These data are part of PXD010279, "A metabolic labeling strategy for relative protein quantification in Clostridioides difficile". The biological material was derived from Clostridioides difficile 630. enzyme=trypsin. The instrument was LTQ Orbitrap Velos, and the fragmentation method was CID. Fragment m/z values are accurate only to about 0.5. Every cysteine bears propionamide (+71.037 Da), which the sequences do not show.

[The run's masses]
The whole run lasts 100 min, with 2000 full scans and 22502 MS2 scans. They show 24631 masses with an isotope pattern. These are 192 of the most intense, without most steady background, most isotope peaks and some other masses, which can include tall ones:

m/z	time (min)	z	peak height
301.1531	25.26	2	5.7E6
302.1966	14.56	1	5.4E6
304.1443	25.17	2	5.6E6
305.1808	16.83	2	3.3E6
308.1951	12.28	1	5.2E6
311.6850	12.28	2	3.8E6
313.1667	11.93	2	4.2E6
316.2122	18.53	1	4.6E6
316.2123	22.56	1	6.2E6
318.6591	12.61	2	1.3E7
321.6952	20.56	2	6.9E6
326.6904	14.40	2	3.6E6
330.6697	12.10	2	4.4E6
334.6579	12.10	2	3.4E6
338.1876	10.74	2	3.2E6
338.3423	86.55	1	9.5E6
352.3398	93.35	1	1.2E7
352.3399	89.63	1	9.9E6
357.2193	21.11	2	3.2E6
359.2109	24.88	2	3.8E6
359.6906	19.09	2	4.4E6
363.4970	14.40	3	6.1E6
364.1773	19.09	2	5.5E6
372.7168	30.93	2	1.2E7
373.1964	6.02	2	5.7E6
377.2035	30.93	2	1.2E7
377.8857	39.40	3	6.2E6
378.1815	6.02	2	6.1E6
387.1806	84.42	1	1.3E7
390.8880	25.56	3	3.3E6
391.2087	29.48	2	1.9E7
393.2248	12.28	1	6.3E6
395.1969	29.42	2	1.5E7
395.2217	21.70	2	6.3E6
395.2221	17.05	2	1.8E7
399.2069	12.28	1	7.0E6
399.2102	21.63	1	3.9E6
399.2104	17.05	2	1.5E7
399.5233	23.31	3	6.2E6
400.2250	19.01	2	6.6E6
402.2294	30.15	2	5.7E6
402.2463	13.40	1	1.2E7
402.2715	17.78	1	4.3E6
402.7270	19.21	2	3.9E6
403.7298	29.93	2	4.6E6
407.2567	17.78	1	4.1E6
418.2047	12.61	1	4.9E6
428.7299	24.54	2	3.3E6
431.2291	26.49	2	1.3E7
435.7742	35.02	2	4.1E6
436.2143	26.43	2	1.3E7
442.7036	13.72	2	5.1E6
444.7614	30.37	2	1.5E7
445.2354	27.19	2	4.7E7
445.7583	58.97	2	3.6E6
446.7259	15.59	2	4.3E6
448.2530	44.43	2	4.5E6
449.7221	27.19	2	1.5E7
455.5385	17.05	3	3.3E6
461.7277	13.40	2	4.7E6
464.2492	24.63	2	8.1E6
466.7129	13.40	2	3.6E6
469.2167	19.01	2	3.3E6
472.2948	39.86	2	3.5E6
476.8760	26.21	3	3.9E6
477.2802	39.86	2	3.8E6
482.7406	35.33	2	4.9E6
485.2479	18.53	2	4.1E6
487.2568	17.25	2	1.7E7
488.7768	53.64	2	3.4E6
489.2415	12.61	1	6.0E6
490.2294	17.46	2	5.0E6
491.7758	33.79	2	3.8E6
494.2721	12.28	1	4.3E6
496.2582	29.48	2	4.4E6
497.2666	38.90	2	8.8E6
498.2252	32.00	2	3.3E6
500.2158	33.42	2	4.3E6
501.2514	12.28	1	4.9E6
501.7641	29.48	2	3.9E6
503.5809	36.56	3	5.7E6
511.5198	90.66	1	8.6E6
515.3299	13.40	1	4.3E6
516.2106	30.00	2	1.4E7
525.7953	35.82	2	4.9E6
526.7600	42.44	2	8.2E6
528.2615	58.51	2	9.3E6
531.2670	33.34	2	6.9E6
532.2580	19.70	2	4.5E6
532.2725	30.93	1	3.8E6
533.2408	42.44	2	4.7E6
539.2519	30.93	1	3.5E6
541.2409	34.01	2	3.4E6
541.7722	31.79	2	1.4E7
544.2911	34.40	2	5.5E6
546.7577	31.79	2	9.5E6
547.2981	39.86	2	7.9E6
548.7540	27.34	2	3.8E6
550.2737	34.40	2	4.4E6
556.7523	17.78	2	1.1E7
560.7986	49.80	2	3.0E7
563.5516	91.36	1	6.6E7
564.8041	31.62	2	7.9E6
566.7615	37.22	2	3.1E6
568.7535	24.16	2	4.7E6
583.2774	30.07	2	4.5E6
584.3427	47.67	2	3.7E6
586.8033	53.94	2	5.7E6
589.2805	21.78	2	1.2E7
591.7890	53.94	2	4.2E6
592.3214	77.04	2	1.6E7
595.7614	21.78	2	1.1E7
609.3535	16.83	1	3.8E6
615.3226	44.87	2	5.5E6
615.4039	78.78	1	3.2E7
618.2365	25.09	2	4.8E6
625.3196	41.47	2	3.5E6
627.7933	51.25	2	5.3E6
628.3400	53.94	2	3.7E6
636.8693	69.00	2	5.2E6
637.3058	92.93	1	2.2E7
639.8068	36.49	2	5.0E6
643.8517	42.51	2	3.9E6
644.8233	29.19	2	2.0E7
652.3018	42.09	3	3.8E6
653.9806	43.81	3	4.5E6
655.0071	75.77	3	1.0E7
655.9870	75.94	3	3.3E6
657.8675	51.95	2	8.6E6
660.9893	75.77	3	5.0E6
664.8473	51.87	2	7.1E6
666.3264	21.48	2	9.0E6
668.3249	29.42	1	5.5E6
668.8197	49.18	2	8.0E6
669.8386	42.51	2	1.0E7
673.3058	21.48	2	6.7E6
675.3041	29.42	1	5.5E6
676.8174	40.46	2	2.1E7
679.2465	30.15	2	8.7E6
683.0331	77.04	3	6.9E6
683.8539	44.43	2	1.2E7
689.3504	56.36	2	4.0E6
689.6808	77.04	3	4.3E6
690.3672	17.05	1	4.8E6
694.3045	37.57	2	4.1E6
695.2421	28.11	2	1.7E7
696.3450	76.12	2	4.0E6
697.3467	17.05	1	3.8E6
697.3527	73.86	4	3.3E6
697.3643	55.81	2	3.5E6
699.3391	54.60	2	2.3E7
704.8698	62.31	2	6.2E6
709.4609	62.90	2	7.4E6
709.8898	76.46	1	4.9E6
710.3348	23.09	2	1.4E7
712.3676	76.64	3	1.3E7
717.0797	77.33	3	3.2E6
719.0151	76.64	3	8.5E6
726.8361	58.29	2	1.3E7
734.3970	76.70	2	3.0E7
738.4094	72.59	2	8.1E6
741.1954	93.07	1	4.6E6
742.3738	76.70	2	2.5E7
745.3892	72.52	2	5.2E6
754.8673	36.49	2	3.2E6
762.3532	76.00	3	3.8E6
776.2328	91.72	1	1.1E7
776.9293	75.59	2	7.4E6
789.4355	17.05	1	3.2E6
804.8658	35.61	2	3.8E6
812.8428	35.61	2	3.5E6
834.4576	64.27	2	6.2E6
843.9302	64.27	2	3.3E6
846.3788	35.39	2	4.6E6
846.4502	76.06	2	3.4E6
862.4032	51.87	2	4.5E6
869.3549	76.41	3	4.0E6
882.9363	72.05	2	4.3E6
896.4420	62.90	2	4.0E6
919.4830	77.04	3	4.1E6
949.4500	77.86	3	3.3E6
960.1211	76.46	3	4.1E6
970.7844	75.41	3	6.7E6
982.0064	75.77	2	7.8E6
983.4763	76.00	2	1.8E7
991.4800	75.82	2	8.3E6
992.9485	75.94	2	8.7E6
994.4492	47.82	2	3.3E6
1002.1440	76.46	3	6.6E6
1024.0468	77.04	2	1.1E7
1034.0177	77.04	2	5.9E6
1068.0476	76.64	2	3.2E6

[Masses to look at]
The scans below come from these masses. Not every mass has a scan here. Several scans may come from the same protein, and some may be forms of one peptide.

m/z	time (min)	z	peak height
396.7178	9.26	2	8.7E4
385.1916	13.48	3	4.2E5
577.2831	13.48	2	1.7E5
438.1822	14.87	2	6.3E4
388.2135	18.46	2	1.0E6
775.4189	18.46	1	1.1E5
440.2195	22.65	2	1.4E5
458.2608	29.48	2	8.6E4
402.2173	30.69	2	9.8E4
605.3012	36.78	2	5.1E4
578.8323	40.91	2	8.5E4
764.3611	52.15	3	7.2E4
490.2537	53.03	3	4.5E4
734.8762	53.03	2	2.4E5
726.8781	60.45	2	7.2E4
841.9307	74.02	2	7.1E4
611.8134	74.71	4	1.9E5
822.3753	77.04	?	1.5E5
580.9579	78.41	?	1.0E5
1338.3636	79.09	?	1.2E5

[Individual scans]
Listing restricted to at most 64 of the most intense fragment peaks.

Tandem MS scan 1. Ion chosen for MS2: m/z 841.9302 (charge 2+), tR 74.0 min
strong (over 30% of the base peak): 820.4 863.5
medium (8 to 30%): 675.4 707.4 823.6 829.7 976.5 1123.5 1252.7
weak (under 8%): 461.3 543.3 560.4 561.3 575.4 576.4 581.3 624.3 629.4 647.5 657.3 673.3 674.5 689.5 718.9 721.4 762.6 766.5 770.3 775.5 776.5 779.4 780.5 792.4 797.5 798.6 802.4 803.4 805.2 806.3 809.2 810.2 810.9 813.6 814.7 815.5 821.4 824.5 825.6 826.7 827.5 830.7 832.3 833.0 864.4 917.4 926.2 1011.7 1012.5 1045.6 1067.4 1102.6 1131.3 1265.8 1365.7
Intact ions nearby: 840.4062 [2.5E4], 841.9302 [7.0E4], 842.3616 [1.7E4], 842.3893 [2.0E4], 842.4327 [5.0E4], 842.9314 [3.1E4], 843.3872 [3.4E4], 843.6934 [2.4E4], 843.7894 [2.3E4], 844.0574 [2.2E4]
Peak labels: y_4 = 581.3, y_6 = 766.5, y_7 = 863.5, y_8 = 976.5, y_9 = 1123.5, y_10 = 1252.7, y_11 = 1365.7, y_12(2+) = 718.9, b_5 = 560.4, b_6 = 707.4, b_7 = 820.4, b_8 = 917.4, b_10 = 1102.6, b_11 = 1265.8, b_6-H2O = 689.5, b_7-H2O = 802.4, b_7+i = 821.4, y_7+i = 864.4
Proposed peptide: VFAIEFLPGQYDQR
Estimated probability: 99%
Source protein: Phosphoribosylformylglycinamidine synthase (purL, Q18CW3)

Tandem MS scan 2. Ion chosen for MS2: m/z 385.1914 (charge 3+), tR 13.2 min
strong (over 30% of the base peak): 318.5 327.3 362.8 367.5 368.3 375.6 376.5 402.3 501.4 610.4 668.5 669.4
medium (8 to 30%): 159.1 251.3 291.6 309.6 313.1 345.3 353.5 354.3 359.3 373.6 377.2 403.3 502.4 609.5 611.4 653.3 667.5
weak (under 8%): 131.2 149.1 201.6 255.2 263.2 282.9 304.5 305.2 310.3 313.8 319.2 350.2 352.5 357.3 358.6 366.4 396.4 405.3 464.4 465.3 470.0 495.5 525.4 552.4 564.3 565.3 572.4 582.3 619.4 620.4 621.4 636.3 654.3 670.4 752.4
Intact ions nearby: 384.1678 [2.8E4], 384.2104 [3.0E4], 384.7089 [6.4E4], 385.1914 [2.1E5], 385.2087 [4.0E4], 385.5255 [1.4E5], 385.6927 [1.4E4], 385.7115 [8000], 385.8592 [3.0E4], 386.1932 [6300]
Peak labels: y_3 = 345.3, y_4 = 402.3, y_5 = 501.4, y_5(2+) = 251.3, y_6 = 572.4, b_5 = 582.3, b_5(2+) = 291.6, b_6 = 653.3, b_6(2+) = 327.3, b_7 = 752.4, b_8(2+) = 405.3, b_5-H2O = 564.3, b_6-NH3 = 636.3, y_4+i = 403.3, y_5+i = 502.4, b_6+i = 654.3
Proposed peptide: SQHNDAVGPTK
Estimated probability: 99%
Source protein: NAD-specific glutamate dehydrogenase (gluD, P27346)

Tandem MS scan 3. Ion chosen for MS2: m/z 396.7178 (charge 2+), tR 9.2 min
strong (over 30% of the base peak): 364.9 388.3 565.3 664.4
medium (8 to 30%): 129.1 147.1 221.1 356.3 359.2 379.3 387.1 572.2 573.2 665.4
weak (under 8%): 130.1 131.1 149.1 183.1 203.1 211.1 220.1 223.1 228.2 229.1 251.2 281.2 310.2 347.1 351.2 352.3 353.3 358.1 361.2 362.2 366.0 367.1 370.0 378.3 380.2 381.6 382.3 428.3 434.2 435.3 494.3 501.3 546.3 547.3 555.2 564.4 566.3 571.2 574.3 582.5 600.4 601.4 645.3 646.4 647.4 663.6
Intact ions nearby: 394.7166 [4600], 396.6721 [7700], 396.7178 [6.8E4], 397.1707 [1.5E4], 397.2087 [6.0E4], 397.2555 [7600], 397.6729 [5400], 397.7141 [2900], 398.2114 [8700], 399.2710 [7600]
Peak labels: y_1 = 147.1, y_4 = 494.3, y_5 = 565.3, y_6 = 664.4, b_2 = 228.2, b_4 = 428.3, y_1-H2O = 129.1, y_5-H2O = 547.3, b_2-NH3 = 211.1, y_5+i = 566.3, y_6+i = 665.4
Proposed peptide: KVAEAM[Oxidation]K
Estimated probability: 99%
Source protein: NAD-specific glutamate dehydrogenase (gluD, P27346)

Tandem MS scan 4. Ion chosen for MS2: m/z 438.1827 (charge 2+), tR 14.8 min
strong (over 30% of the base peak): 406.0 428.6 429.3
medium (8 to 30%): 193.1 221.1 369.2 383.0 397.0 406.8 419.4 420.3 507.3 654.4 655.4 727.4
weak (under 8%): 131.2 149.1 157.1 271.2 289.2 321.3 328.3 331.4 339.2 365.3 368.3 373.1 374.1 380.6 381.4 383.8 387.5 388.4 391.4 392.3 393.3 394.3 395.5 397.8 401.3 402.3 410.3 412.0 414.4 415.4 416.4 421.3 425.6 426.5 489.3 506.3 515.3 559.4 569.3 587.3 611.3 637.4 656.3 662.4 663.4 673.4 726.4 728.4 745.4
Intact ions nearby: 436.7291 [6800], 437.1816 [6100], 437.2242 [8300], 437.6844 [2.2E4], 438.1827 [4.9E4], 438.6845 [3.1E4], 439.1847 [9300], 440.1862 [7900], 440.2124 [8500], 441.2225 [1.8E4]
Peak labels: nothing assigned
Proposed peptide: not identified

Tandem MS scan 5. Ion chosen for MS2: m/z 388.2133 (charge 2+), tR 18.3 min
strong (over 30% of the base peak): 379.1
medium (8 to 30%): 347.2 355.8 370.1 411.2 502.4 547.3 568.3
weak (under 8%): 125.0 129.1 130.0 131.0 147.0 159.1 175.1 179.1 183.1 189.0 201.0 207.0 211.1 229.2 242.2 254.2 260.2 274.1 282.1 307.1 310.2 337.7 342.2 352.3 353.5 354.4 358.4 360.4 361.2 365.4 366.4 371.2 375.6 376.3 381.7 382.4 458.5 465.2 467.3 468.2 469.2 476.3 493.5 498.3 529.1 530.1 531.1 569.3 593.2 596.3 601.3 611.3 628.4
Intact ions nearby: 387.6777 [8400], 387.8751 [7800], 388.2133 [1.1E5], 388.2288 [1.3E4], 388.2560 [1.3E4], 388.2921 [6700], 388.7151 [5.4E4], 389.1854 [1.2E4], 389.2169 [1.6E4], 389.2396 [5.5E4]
Peak labels: y_1 = 147.0, y_2 = 260.2, y_3 = 347.2, y_4 = 476.3, y_5 = 547.3, y_1-H2O = 129.1, y_2-H2O = 242.2, b_2-H2O = 211.1, b_3-H2O = 282.1, b_4-H2O = 411.2, b_6-H2O = 611.3, a_2 = 201.0, p-H2O(2+) = 379.1
Proposed peptide: EVAESIK
Estimated probability: 90%
Source protein: NAD-specific glutamate dehydrogenase (gluD, P27346)

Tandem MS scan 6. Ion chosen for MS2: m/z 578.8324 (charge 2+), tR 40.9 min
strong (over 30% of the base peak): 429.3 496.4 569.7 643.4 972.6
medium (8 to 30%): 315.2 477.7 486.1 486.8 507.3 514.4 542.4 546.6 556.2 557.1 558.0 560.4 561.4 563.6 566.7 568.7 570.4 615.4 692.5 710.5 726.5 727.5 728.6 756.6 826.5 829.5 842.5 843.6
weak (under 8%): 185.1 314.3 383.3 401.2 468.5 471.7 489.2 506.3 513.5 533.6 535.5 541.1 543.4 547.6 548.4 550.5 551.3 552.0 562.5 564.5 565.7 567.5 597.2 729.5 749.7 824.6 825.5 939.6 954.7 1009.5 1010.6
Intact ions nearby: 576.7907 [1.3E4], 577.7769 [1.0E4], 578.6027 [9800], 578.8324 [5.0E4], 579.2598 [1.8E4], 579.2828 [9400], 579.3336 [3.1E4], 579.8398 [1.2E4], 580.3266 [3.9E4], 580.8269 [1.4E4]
Peak labels: y_3 = 315.2, y_4 = 429.3, y_5 = 542.4, y_6 = 643.4, y_7 = 756.6, y_8 = 843.6, y_9 = 972.6, y_9(2+) = 486.8, b_2 = 185.1, b_3 = 314.3, b_4 = 401.2, b_5 = 514.4, b_6 = 615.4, b_7 = 728.6, b_8 = 842.5, b_9 = 939.6, b_10 = 1010.6, y_8-NH3 = 826.5, y_9-H2O = 954.7, b_4-H2O = 383.3, b_5-H2O = 496.4, b_7-H2O = 710.5, b_8-H2O = 824.6, p-H2O(2+) = 569.7, b_7+i = 729.5
Proposed peptide: AIESITINPAK
Estimated probability: 99%
Source protein: Hydrolase (CD630_01460, Q18CN9)

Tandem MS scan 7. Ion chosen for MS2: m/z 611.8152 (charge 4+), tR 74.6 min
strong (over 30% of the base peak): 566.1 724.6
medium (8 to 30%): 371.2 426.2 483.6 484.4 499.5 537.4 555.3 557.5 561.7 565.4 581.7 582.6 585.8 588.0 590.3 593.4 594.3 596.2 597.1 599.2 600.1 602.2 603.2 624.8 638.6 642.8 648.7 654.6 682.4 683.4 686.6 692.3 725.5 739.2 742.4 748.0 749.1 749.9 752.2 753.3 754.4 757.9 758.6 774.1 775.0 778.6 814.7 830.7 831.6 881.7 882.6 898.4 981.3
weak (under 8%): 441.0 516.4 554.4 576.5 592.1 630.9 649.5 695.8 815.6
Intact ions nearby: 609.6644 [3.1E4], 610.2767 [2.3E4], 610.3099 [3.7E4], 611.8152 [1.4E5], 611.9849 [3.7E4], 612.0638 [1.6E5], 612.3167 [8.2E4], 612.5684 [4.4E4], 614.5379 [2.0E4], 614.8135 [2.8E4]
Peak labels: y_12(2+) = 638.6, y_13(2+) = 695.8, y_14(2+) = 724.6, y_15(2+) = 774.1, y_15(3+) = 516.4, y_16(3+) = 554.4, y_17(2+) = 881.7, y_18(3+) = 630.9, y_19(2+) = 981.3, b_3 = 371.2, b_4 = 484.4, b_5 = 555.3, b_6 = 683.4, b_8 = 898.4, b_11-H2O(2+) = 576.5
Proposed peptide: SPWLAQTNVGDIHNIAISHGEGK
Estimated probability: 99%
Source protein: Phosphoribosylformylglycinamidine synthase (purL, Q18CW3)

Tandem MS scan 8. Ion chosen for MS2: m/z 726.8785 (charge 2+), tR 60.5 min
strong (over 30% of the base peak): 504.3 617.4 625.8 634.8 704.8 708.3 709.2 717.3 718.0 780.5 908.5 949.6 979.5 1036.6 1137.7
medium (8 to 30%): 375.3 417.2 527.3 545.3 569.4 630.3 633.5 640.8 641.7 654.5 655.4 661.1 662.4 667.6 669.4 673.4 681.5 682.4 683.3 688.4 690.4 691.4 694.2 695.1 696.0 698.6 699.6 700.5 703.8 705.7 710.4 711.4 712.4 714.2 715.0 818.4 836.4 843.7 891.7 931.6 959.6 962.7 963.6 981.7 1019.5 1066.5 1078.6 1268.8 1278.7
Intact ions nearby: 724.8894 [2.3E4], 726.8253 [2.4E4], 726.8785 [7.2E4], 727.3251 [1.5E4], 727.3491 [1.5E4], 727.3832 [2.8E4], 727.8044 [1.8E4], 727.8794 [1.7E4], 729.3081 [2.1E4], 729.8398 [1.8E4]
Peak labels: y_3 = 375.3, y_4 = 504.3, y_5 = 617.4, y_6 = 780.5, y_7 = 908.5, y_8 = 979.5, y_9 = 1036.6, y_10 = 1137.7, y_10(2+) = 569.4, y_11 = 1268.8, y_11(2+) = 634.8, y_12(2+) = 691.4, b_4 = 417.2, b_6 = 545.3, b_7 = 673.4, b_8 = 836.4, b_9 = 949.6, b_10 = 1078.6, b_12 = 1278.7, y_9-NH3 = 1019.5, b_6-H2O = 527.3, b_7-H2O = 655.4, b_8-H2O = 818.4, b_9-H2O = 931.6, p-H2O(2+) = 718.0
Proposed peptide: ALMTGAQYIESLR
Estimated probability: 99%
Source protein: Gamma-aminobutyrate metabolism dehydratase/isomerase [includes: 4-hydroxybutyryl-coa dehydratase vinylacetyl-coa-delta-isomerase] (abfD, Q185L4)

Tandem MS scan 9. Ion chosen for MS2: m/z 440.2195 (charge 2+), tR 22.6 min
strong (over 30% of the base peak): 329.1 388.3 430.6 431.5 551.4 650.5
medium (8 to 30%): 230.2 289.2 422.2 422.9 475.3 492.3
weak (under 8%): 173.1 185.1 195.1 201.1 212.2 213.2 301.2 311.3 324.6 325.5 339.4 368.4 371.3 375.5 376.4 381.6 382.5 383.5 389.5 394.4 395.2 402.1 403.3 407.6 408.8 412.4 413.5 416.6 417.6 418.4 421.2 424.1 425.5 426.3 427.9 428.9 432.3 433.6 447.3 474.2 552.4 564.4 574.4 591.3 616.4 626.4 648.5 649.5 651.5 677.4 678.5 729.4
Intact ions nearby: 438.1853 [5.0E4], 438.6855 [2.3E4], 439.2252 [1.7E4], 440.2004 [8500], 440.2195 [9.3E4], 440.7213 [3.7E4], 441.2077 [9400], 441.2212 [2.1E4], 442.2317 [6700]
Peak labels: y_2 = 289.2, y_3 = 388.3, y_4 = 551.4, y_5 = 650.5, b_2 = 230.2, b_3 = 329.1, b_4 = 492.3, b_5 = 591.3, y_3-NH3 = 371.3, b_2-H2O = 212.2, b_3-H2O = 311.3, b_4-H2O = 474.2, b_4-NH3 = 475.3, b_5-NH3 = 574.4, a_3 = 301.2, a_6 = 677.4, p-H2O(2+) = 431.5, y_3+i = 389.5, y_4+i = 552.4, y_5+i = 651.5
Proposed peptide: DNVYVNR
Estimated probability: 99%
Source protein: Phosphoribosylformylglycinamidine synthase (purL, Q18CW3)

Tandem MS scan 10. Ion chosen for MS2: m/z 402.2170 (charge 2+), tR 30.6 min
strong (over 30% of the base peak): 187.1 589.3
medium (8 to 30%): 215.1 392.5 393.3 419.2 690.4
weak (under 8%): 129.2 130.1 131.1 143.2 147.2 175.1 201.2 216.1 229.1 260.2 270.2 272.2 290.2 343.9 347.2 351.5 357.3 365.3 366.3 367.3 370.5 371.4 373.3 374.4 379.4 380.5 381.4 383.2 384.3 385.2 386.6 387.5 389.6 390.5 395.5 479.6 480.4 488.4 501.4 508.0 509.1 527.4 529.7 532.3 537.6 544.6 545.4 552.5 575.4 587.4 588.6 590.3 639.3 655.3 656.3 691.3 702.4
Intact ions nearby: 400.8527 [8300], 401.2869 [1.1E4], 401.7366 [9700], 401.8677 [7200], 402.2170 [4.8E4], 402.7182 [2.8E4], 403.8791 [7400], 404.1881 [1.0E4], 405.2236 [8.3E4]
Peak labels: y_1 = 175.1, y_3 = 419.2, y_4 = 532.3, y_5 = 589.3, y_6 = 702.4, b_2 = 215.1, b_4 = 385.2, a_2 = 187.1, a_4 = 357.3, p-H2O(2+) = 393.3, y_5+i = 590.3
Proposed peptide: TLGIEDR
Estimated probability: 95%
Source protein: Hydrolase (CD630_01460, Q18CN9)

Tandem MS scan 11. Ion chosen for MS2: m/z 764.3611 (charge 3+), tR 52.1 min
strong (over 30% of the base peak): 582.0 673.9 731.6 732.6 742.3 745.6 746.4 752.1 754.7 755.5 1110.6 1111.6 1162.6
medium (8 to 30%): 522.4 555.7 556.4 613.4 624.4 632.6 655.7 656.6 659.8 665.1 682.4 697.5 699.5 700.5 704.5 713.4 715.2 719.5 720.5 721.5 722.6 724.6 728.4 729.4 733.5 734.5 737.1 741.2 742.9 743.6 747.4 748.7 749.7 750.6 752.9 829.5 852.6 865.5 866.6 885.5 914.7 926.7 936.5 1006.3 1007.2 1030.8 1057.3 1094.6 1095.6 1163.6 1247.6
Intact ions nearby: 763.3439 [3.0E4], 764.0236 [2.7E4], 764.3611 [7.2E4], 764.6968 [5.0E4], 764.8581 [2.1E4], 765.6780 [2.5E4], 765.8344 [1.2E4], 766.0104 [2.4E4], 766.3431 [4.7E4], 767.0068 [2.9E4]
Peak labels: y_4 = 522.4, y_7 = 865.5, y_8 = 936.5, y_10 = 1162.6, y_10(2+) = 582.0, y_11(2+) = 632.6, y_13(2+) = 731.6, y_16(2+) = 852.6, b_8 = 829.5, b_12(2+) = 613.4, b_14(2+) = 713.4, y_10+i = 1163.6
Proposed peptide: LVCEAANGPTTPEADEVFAER at M+1
Estimated probability: 90%
Source protein: NAD-specific glutamate dehydrogenase (gluD, P27346)

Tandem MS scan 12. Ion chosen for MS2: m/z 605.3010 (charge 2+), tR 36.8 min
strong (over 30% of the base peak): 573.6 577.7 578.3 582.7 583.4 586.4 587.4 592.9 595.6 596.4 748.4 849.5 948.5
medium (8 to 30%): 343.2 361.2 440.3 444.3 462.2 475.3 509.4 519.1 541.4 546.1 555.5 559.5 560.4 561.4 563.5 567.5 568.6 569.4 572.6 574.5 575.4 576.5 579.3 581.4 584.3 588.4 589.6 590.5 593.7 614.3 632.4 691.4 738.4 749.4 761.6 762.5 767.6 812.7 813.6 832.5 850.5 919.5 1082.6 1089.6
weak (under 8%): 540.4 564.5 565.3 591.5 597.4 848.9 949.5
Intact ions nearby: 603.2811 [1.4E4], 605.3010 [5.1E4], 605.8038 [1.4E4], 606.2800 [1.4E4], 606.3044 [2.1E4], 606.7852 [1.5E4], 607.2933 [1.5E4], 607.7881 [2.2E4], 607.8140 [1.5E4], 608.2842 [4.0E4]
Peak labels: y_6 = 578.3, y_7 = 691.4, y_8 = 748.4, y_9 = 849.5, y_10 = 948.5, b_3 = 361.2, b_4 = 462.2, b_6 = 632.4, b_9 = 949.5, b_3-H2O = 343.2, b_4-H2O = 444.3, b_6-H2O = 614.3, y_6+i = 579.3, y_8+i = 749.4, y_9+i = 850.5
Proposed peptide: CSVTGIPYGGGK
Estimated probability: 99%
Source protein: NAD-specific glutamate dehydrogenase (gluD, P27346)

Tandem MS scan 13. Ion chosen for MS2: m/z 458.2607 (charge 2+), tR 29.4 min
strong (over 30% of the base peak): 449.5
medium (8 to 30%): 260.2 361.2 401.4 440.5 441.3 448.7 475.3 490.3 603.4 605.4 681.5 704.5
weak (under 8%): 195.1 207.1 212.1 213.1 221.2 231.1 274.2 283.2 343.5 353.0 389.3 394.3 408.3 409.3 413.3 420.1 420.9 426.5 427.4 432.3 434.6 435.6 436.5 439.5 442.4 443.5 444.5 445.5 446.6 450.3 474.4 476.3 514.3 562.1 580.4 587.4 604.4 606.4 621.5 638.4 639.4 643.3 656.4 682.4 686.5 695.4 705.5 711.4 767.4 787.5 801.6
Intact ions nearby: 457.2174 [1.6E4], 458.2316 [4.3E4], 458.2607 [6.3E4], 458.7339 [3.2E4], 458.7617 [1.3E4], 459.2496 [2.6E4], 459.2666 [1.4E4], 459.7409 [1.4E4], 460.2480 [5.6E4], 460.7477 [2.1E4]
Peak labels: y_2 = 260.2, y_3 = 389.3, y_4 = 490.3, y_5 = 603.4, y_6 = 704.5, y_7 = 801.6, y_7(2+) = 401.4, b_2 = 212.1, b_6 = 656.4, y_6-H2O = 686.5, b_2-NH3 = 195.1, b_4-H2O = 408.3, b_6-H2O = 638.4, p-H2O(2+) = 449.5, y_5+i = 604.4, y_6+i = 705.5
Proposed peptide: NPTITEIK
Estimated probability: 99%
Source protein: Phosphoribosylformylglycinamidine synthase (purL, Q18CW3)

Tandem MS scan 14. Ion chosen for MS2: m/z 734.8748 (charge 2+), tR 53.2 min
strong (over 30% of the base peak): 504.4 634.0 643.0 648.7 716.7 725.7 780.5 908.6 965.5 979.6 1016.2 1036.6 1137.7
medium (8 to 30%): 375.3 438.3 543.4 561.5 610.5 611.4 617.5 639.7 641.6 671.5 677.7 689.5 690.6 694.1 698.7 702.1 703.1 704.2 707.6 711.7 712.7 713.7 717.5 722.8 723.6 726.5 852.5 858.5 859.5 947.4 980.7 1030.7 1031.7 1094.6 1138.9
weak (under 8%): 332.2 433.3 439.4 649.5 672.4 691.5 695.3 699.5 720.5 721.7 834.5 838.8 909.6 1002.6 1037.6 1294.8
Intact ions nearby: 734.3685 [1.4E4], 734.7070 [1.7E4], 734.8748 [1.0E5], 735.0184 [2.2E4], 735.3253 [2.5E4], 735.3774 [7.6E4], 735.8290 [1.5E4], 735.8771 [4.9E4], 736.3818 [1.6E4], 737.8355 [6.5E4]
Against scan 8, the neutral mass is about 15.99 Da heavier. The peaks in common include that scan's y_3, y_4, y_5, y_6, y_7, y_8, y_9 and y_10. Shifted by that mass: scan 8's b_4 to 433.3, b_6 to 561.5, b_7 to 689.5, b_8 to 852.5, b_9 to 965.5.
Peak labels: y_3 = 375.3, y_4 = 504.4, y_5 = 617.5, y_6 = 780.5, y_7 = 908.6, y_8 = 979.6, y_9 = 1036.6, y_10 = 1137.7, y_11(2+) = 643.0, b_3 = 332.2, b_4 = 433.3, b_6 = 561.5, b_7 = 689.5, b_8 = 852.5, b_9 = 965.5, b_10 = 1094.6, b_12 = 1294.8, y_12-H2O(2+) = 690.6, b_6-H2O = 543.4, b_7-H2O = 671.5, b_8-H2O = 834.5, p-H2O(2+) = 725.7, y_7+i = 909.6, y_8+i = 980.7, y_9+i = 1037.6, y_10+i = 1138.9
Proposed peptide: ALM[Oxidation]TGAQYIESLR
Estimated probability: 99%
Source protein: Gamma-aminobutyrate metabolism dehydratase/isomerase [includes: 4-hydroxybutyryl-coa dehydratase vinylacetyl-coa-delta-isomerase] (abfD, Q185L4)

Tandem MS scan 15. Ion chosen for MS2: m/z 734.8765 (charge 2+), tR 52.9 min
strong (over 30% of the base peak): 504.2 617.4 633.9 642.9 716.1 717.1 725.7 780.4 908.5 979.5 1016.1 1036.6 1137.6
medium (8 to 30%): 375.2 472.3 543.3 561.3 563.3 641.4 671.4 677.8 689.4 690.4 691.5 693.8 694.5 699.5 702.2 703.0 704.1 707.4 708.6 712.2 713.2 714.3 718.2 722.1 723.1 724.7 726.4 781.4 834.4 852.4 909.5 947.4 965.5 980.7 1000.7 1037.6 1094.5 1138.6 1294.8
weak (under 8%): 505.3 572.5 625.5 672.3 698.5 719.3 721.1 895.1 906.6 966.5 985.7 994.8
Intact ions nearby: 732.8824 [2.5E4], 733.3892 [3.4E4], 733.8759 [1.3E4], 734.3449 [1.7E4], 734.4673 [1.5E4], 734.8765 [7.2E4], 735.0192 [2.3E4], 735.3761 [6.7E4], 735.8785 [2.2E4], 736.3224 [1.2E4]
The same precursor as scan 14 and at about the same time. Shared peaks include that scan's y_4, y_5, y_6, y_7, y_8, y_9, y_10 and y_11(2+).
Peak labels: y_3 = 375.2, y_4 = 504.2, y_5 = 617.4, y_6 = 780.4, y_7 = 908.5, y_8 = 979.5, y_9 = 1036.6, y_10 = 1137.6, y_11(2+) = 642.9, y_12(2+) = 699.5, b_6 = 561.3, b_7 = 689.4, b_8 = 852.4, b_9 = 965.5, b_10 = 1094.5, b_12 = 1294.8, b_5-H2O = 472.3, b_6-H2O = 543.3, b_7-H2O = 671.4, b_8-H2O = 834.4, p-H2O(2+) = 725.7, y_4+i = 505.3, y_6+i = 781.4, y_7+i = 909.5, b_9+i = 966.5, y_8+i = 980.7, y_9+i = 1037.6, y_10+i = 1138.6
Proposed peptide: ALM[Oxidation]TGAQYIESLR
Estimated probability: 99%
Source protein: Gamma-aminobutyrate metabolism dehydratase/isomerase [includes: 4-hydroxybutyryl-coa dehydratase vinylacetyl-coa-delta-isomerase] (abfD, Q185L4)

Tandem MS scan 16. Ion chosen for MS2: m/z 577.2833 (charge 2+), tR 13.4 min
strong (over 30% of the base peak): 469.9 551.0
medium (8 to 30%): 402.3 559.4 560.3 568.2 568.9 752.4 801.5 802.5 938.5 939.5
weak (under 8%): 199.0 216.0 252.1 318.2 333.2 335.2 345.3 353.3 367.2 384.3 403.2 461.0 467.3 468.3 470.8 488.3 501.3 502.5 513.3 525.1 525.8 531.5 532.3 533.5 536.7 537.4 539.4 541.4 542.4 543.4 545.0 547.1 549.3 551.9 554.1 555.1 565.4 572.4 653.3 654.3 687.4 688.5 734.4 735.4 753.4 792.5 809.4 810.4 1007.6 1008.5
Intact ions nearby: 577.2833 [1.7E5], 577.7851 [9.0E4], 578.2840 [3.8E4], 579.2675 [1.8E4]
Same neutral mass as scan 2, at another charge and at about the same time. Shared peaks include that scan's b_6, b_7, y_3, y_4 and y_5.
Peak labels: y_3 = 345.3, y_4 = 402.3, y_5 = 501.3, y_7 = 687.4, y_8 = 801.5, y_9 = 938.5, y_9(2+) = 469.9, b_2 = 216.0, b_3 = 353.3, b_4 = 467.3, b_6 = 653.3, b_7 = 752.4, b_8 = 809.4, b_3-H2O = 335.2, p-H2O(2+) = 568.2, y_4+i = 403.2, y_5+i = 502.5, b_6+i = 654.3, y_7+i = 688.5, b_7+i = 753.4, y_8+i = 802.5, b_8+i = 810.4, y_9+i = 939.5
Proposed peptide: SQHNDAVGPTK
Estimated probability: 99%
Source protein: NAD-specific glutamate dehydrogenase (gluD, P27346)

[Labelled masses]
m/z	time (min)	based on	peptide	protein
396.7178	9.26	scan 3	KVAEAM[Oxidation]K	gluD
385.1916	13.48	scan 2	SQHNDAVGPTK	gluD
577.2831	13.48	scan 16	SQHNDAVGPTK	gluD
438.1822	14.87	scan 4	unknown	-
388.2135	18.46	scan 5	EVAESIK	gluD
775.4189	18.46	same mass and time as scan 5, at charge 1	EVAESIK	gluD
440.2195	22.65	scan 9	DNVYVNR	purL
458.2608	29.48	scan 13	NPTITEIK	purL
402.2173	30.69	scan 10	TLGIEDR	Hydrolase (Q18CN9)
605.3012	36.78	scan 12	CSVTGIPYGGGK	gluD
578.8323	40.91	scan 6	AIESITINPAK	Hydrolase (Q18CN9)
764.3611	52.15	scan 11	LVCEAANGPTTPEADEVFAER at M+1	gluD
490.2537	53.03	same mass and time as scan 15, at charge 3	ALM[Oxidation]TGAQYIESLR	abfD
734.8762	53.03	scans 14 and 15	ALM[Oxidation]TGAQYIESLR	abfD
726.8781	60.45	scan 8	ALMTGAQYIESLR	abfD
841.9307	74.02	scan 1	VFAIEFLPGQYDQR	purL
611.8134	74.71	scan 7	SPWLAQTNVGDIHNIAISHGEGK	purL
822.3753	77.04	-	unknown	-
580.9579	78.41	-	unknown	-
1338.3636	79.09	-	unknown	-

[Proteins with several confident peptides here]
- Scans 1, 7, 9 and 13: 4 peptides of Phosphoribosylformylglycinamidine synthase (purL, Q18CW3). These scans cover residues 90-103, 217-224, 269-275 and 1158-1180 of its 1268 residues.
- Scans 2, 3, 5, 11, 12 and 16: 5 peptides of NAD-specific glutamate dehydrogenase (gluD, P27346). These scans cover residues 61-71, 96-107, 308-314, 317-337 and 410-416 of its 421 residues.
- Scans 6 and 10: 2 peptides of Hydrolase (CD630_01460, Q18CN9). These scans cover residues 331-348 of its 388 residues.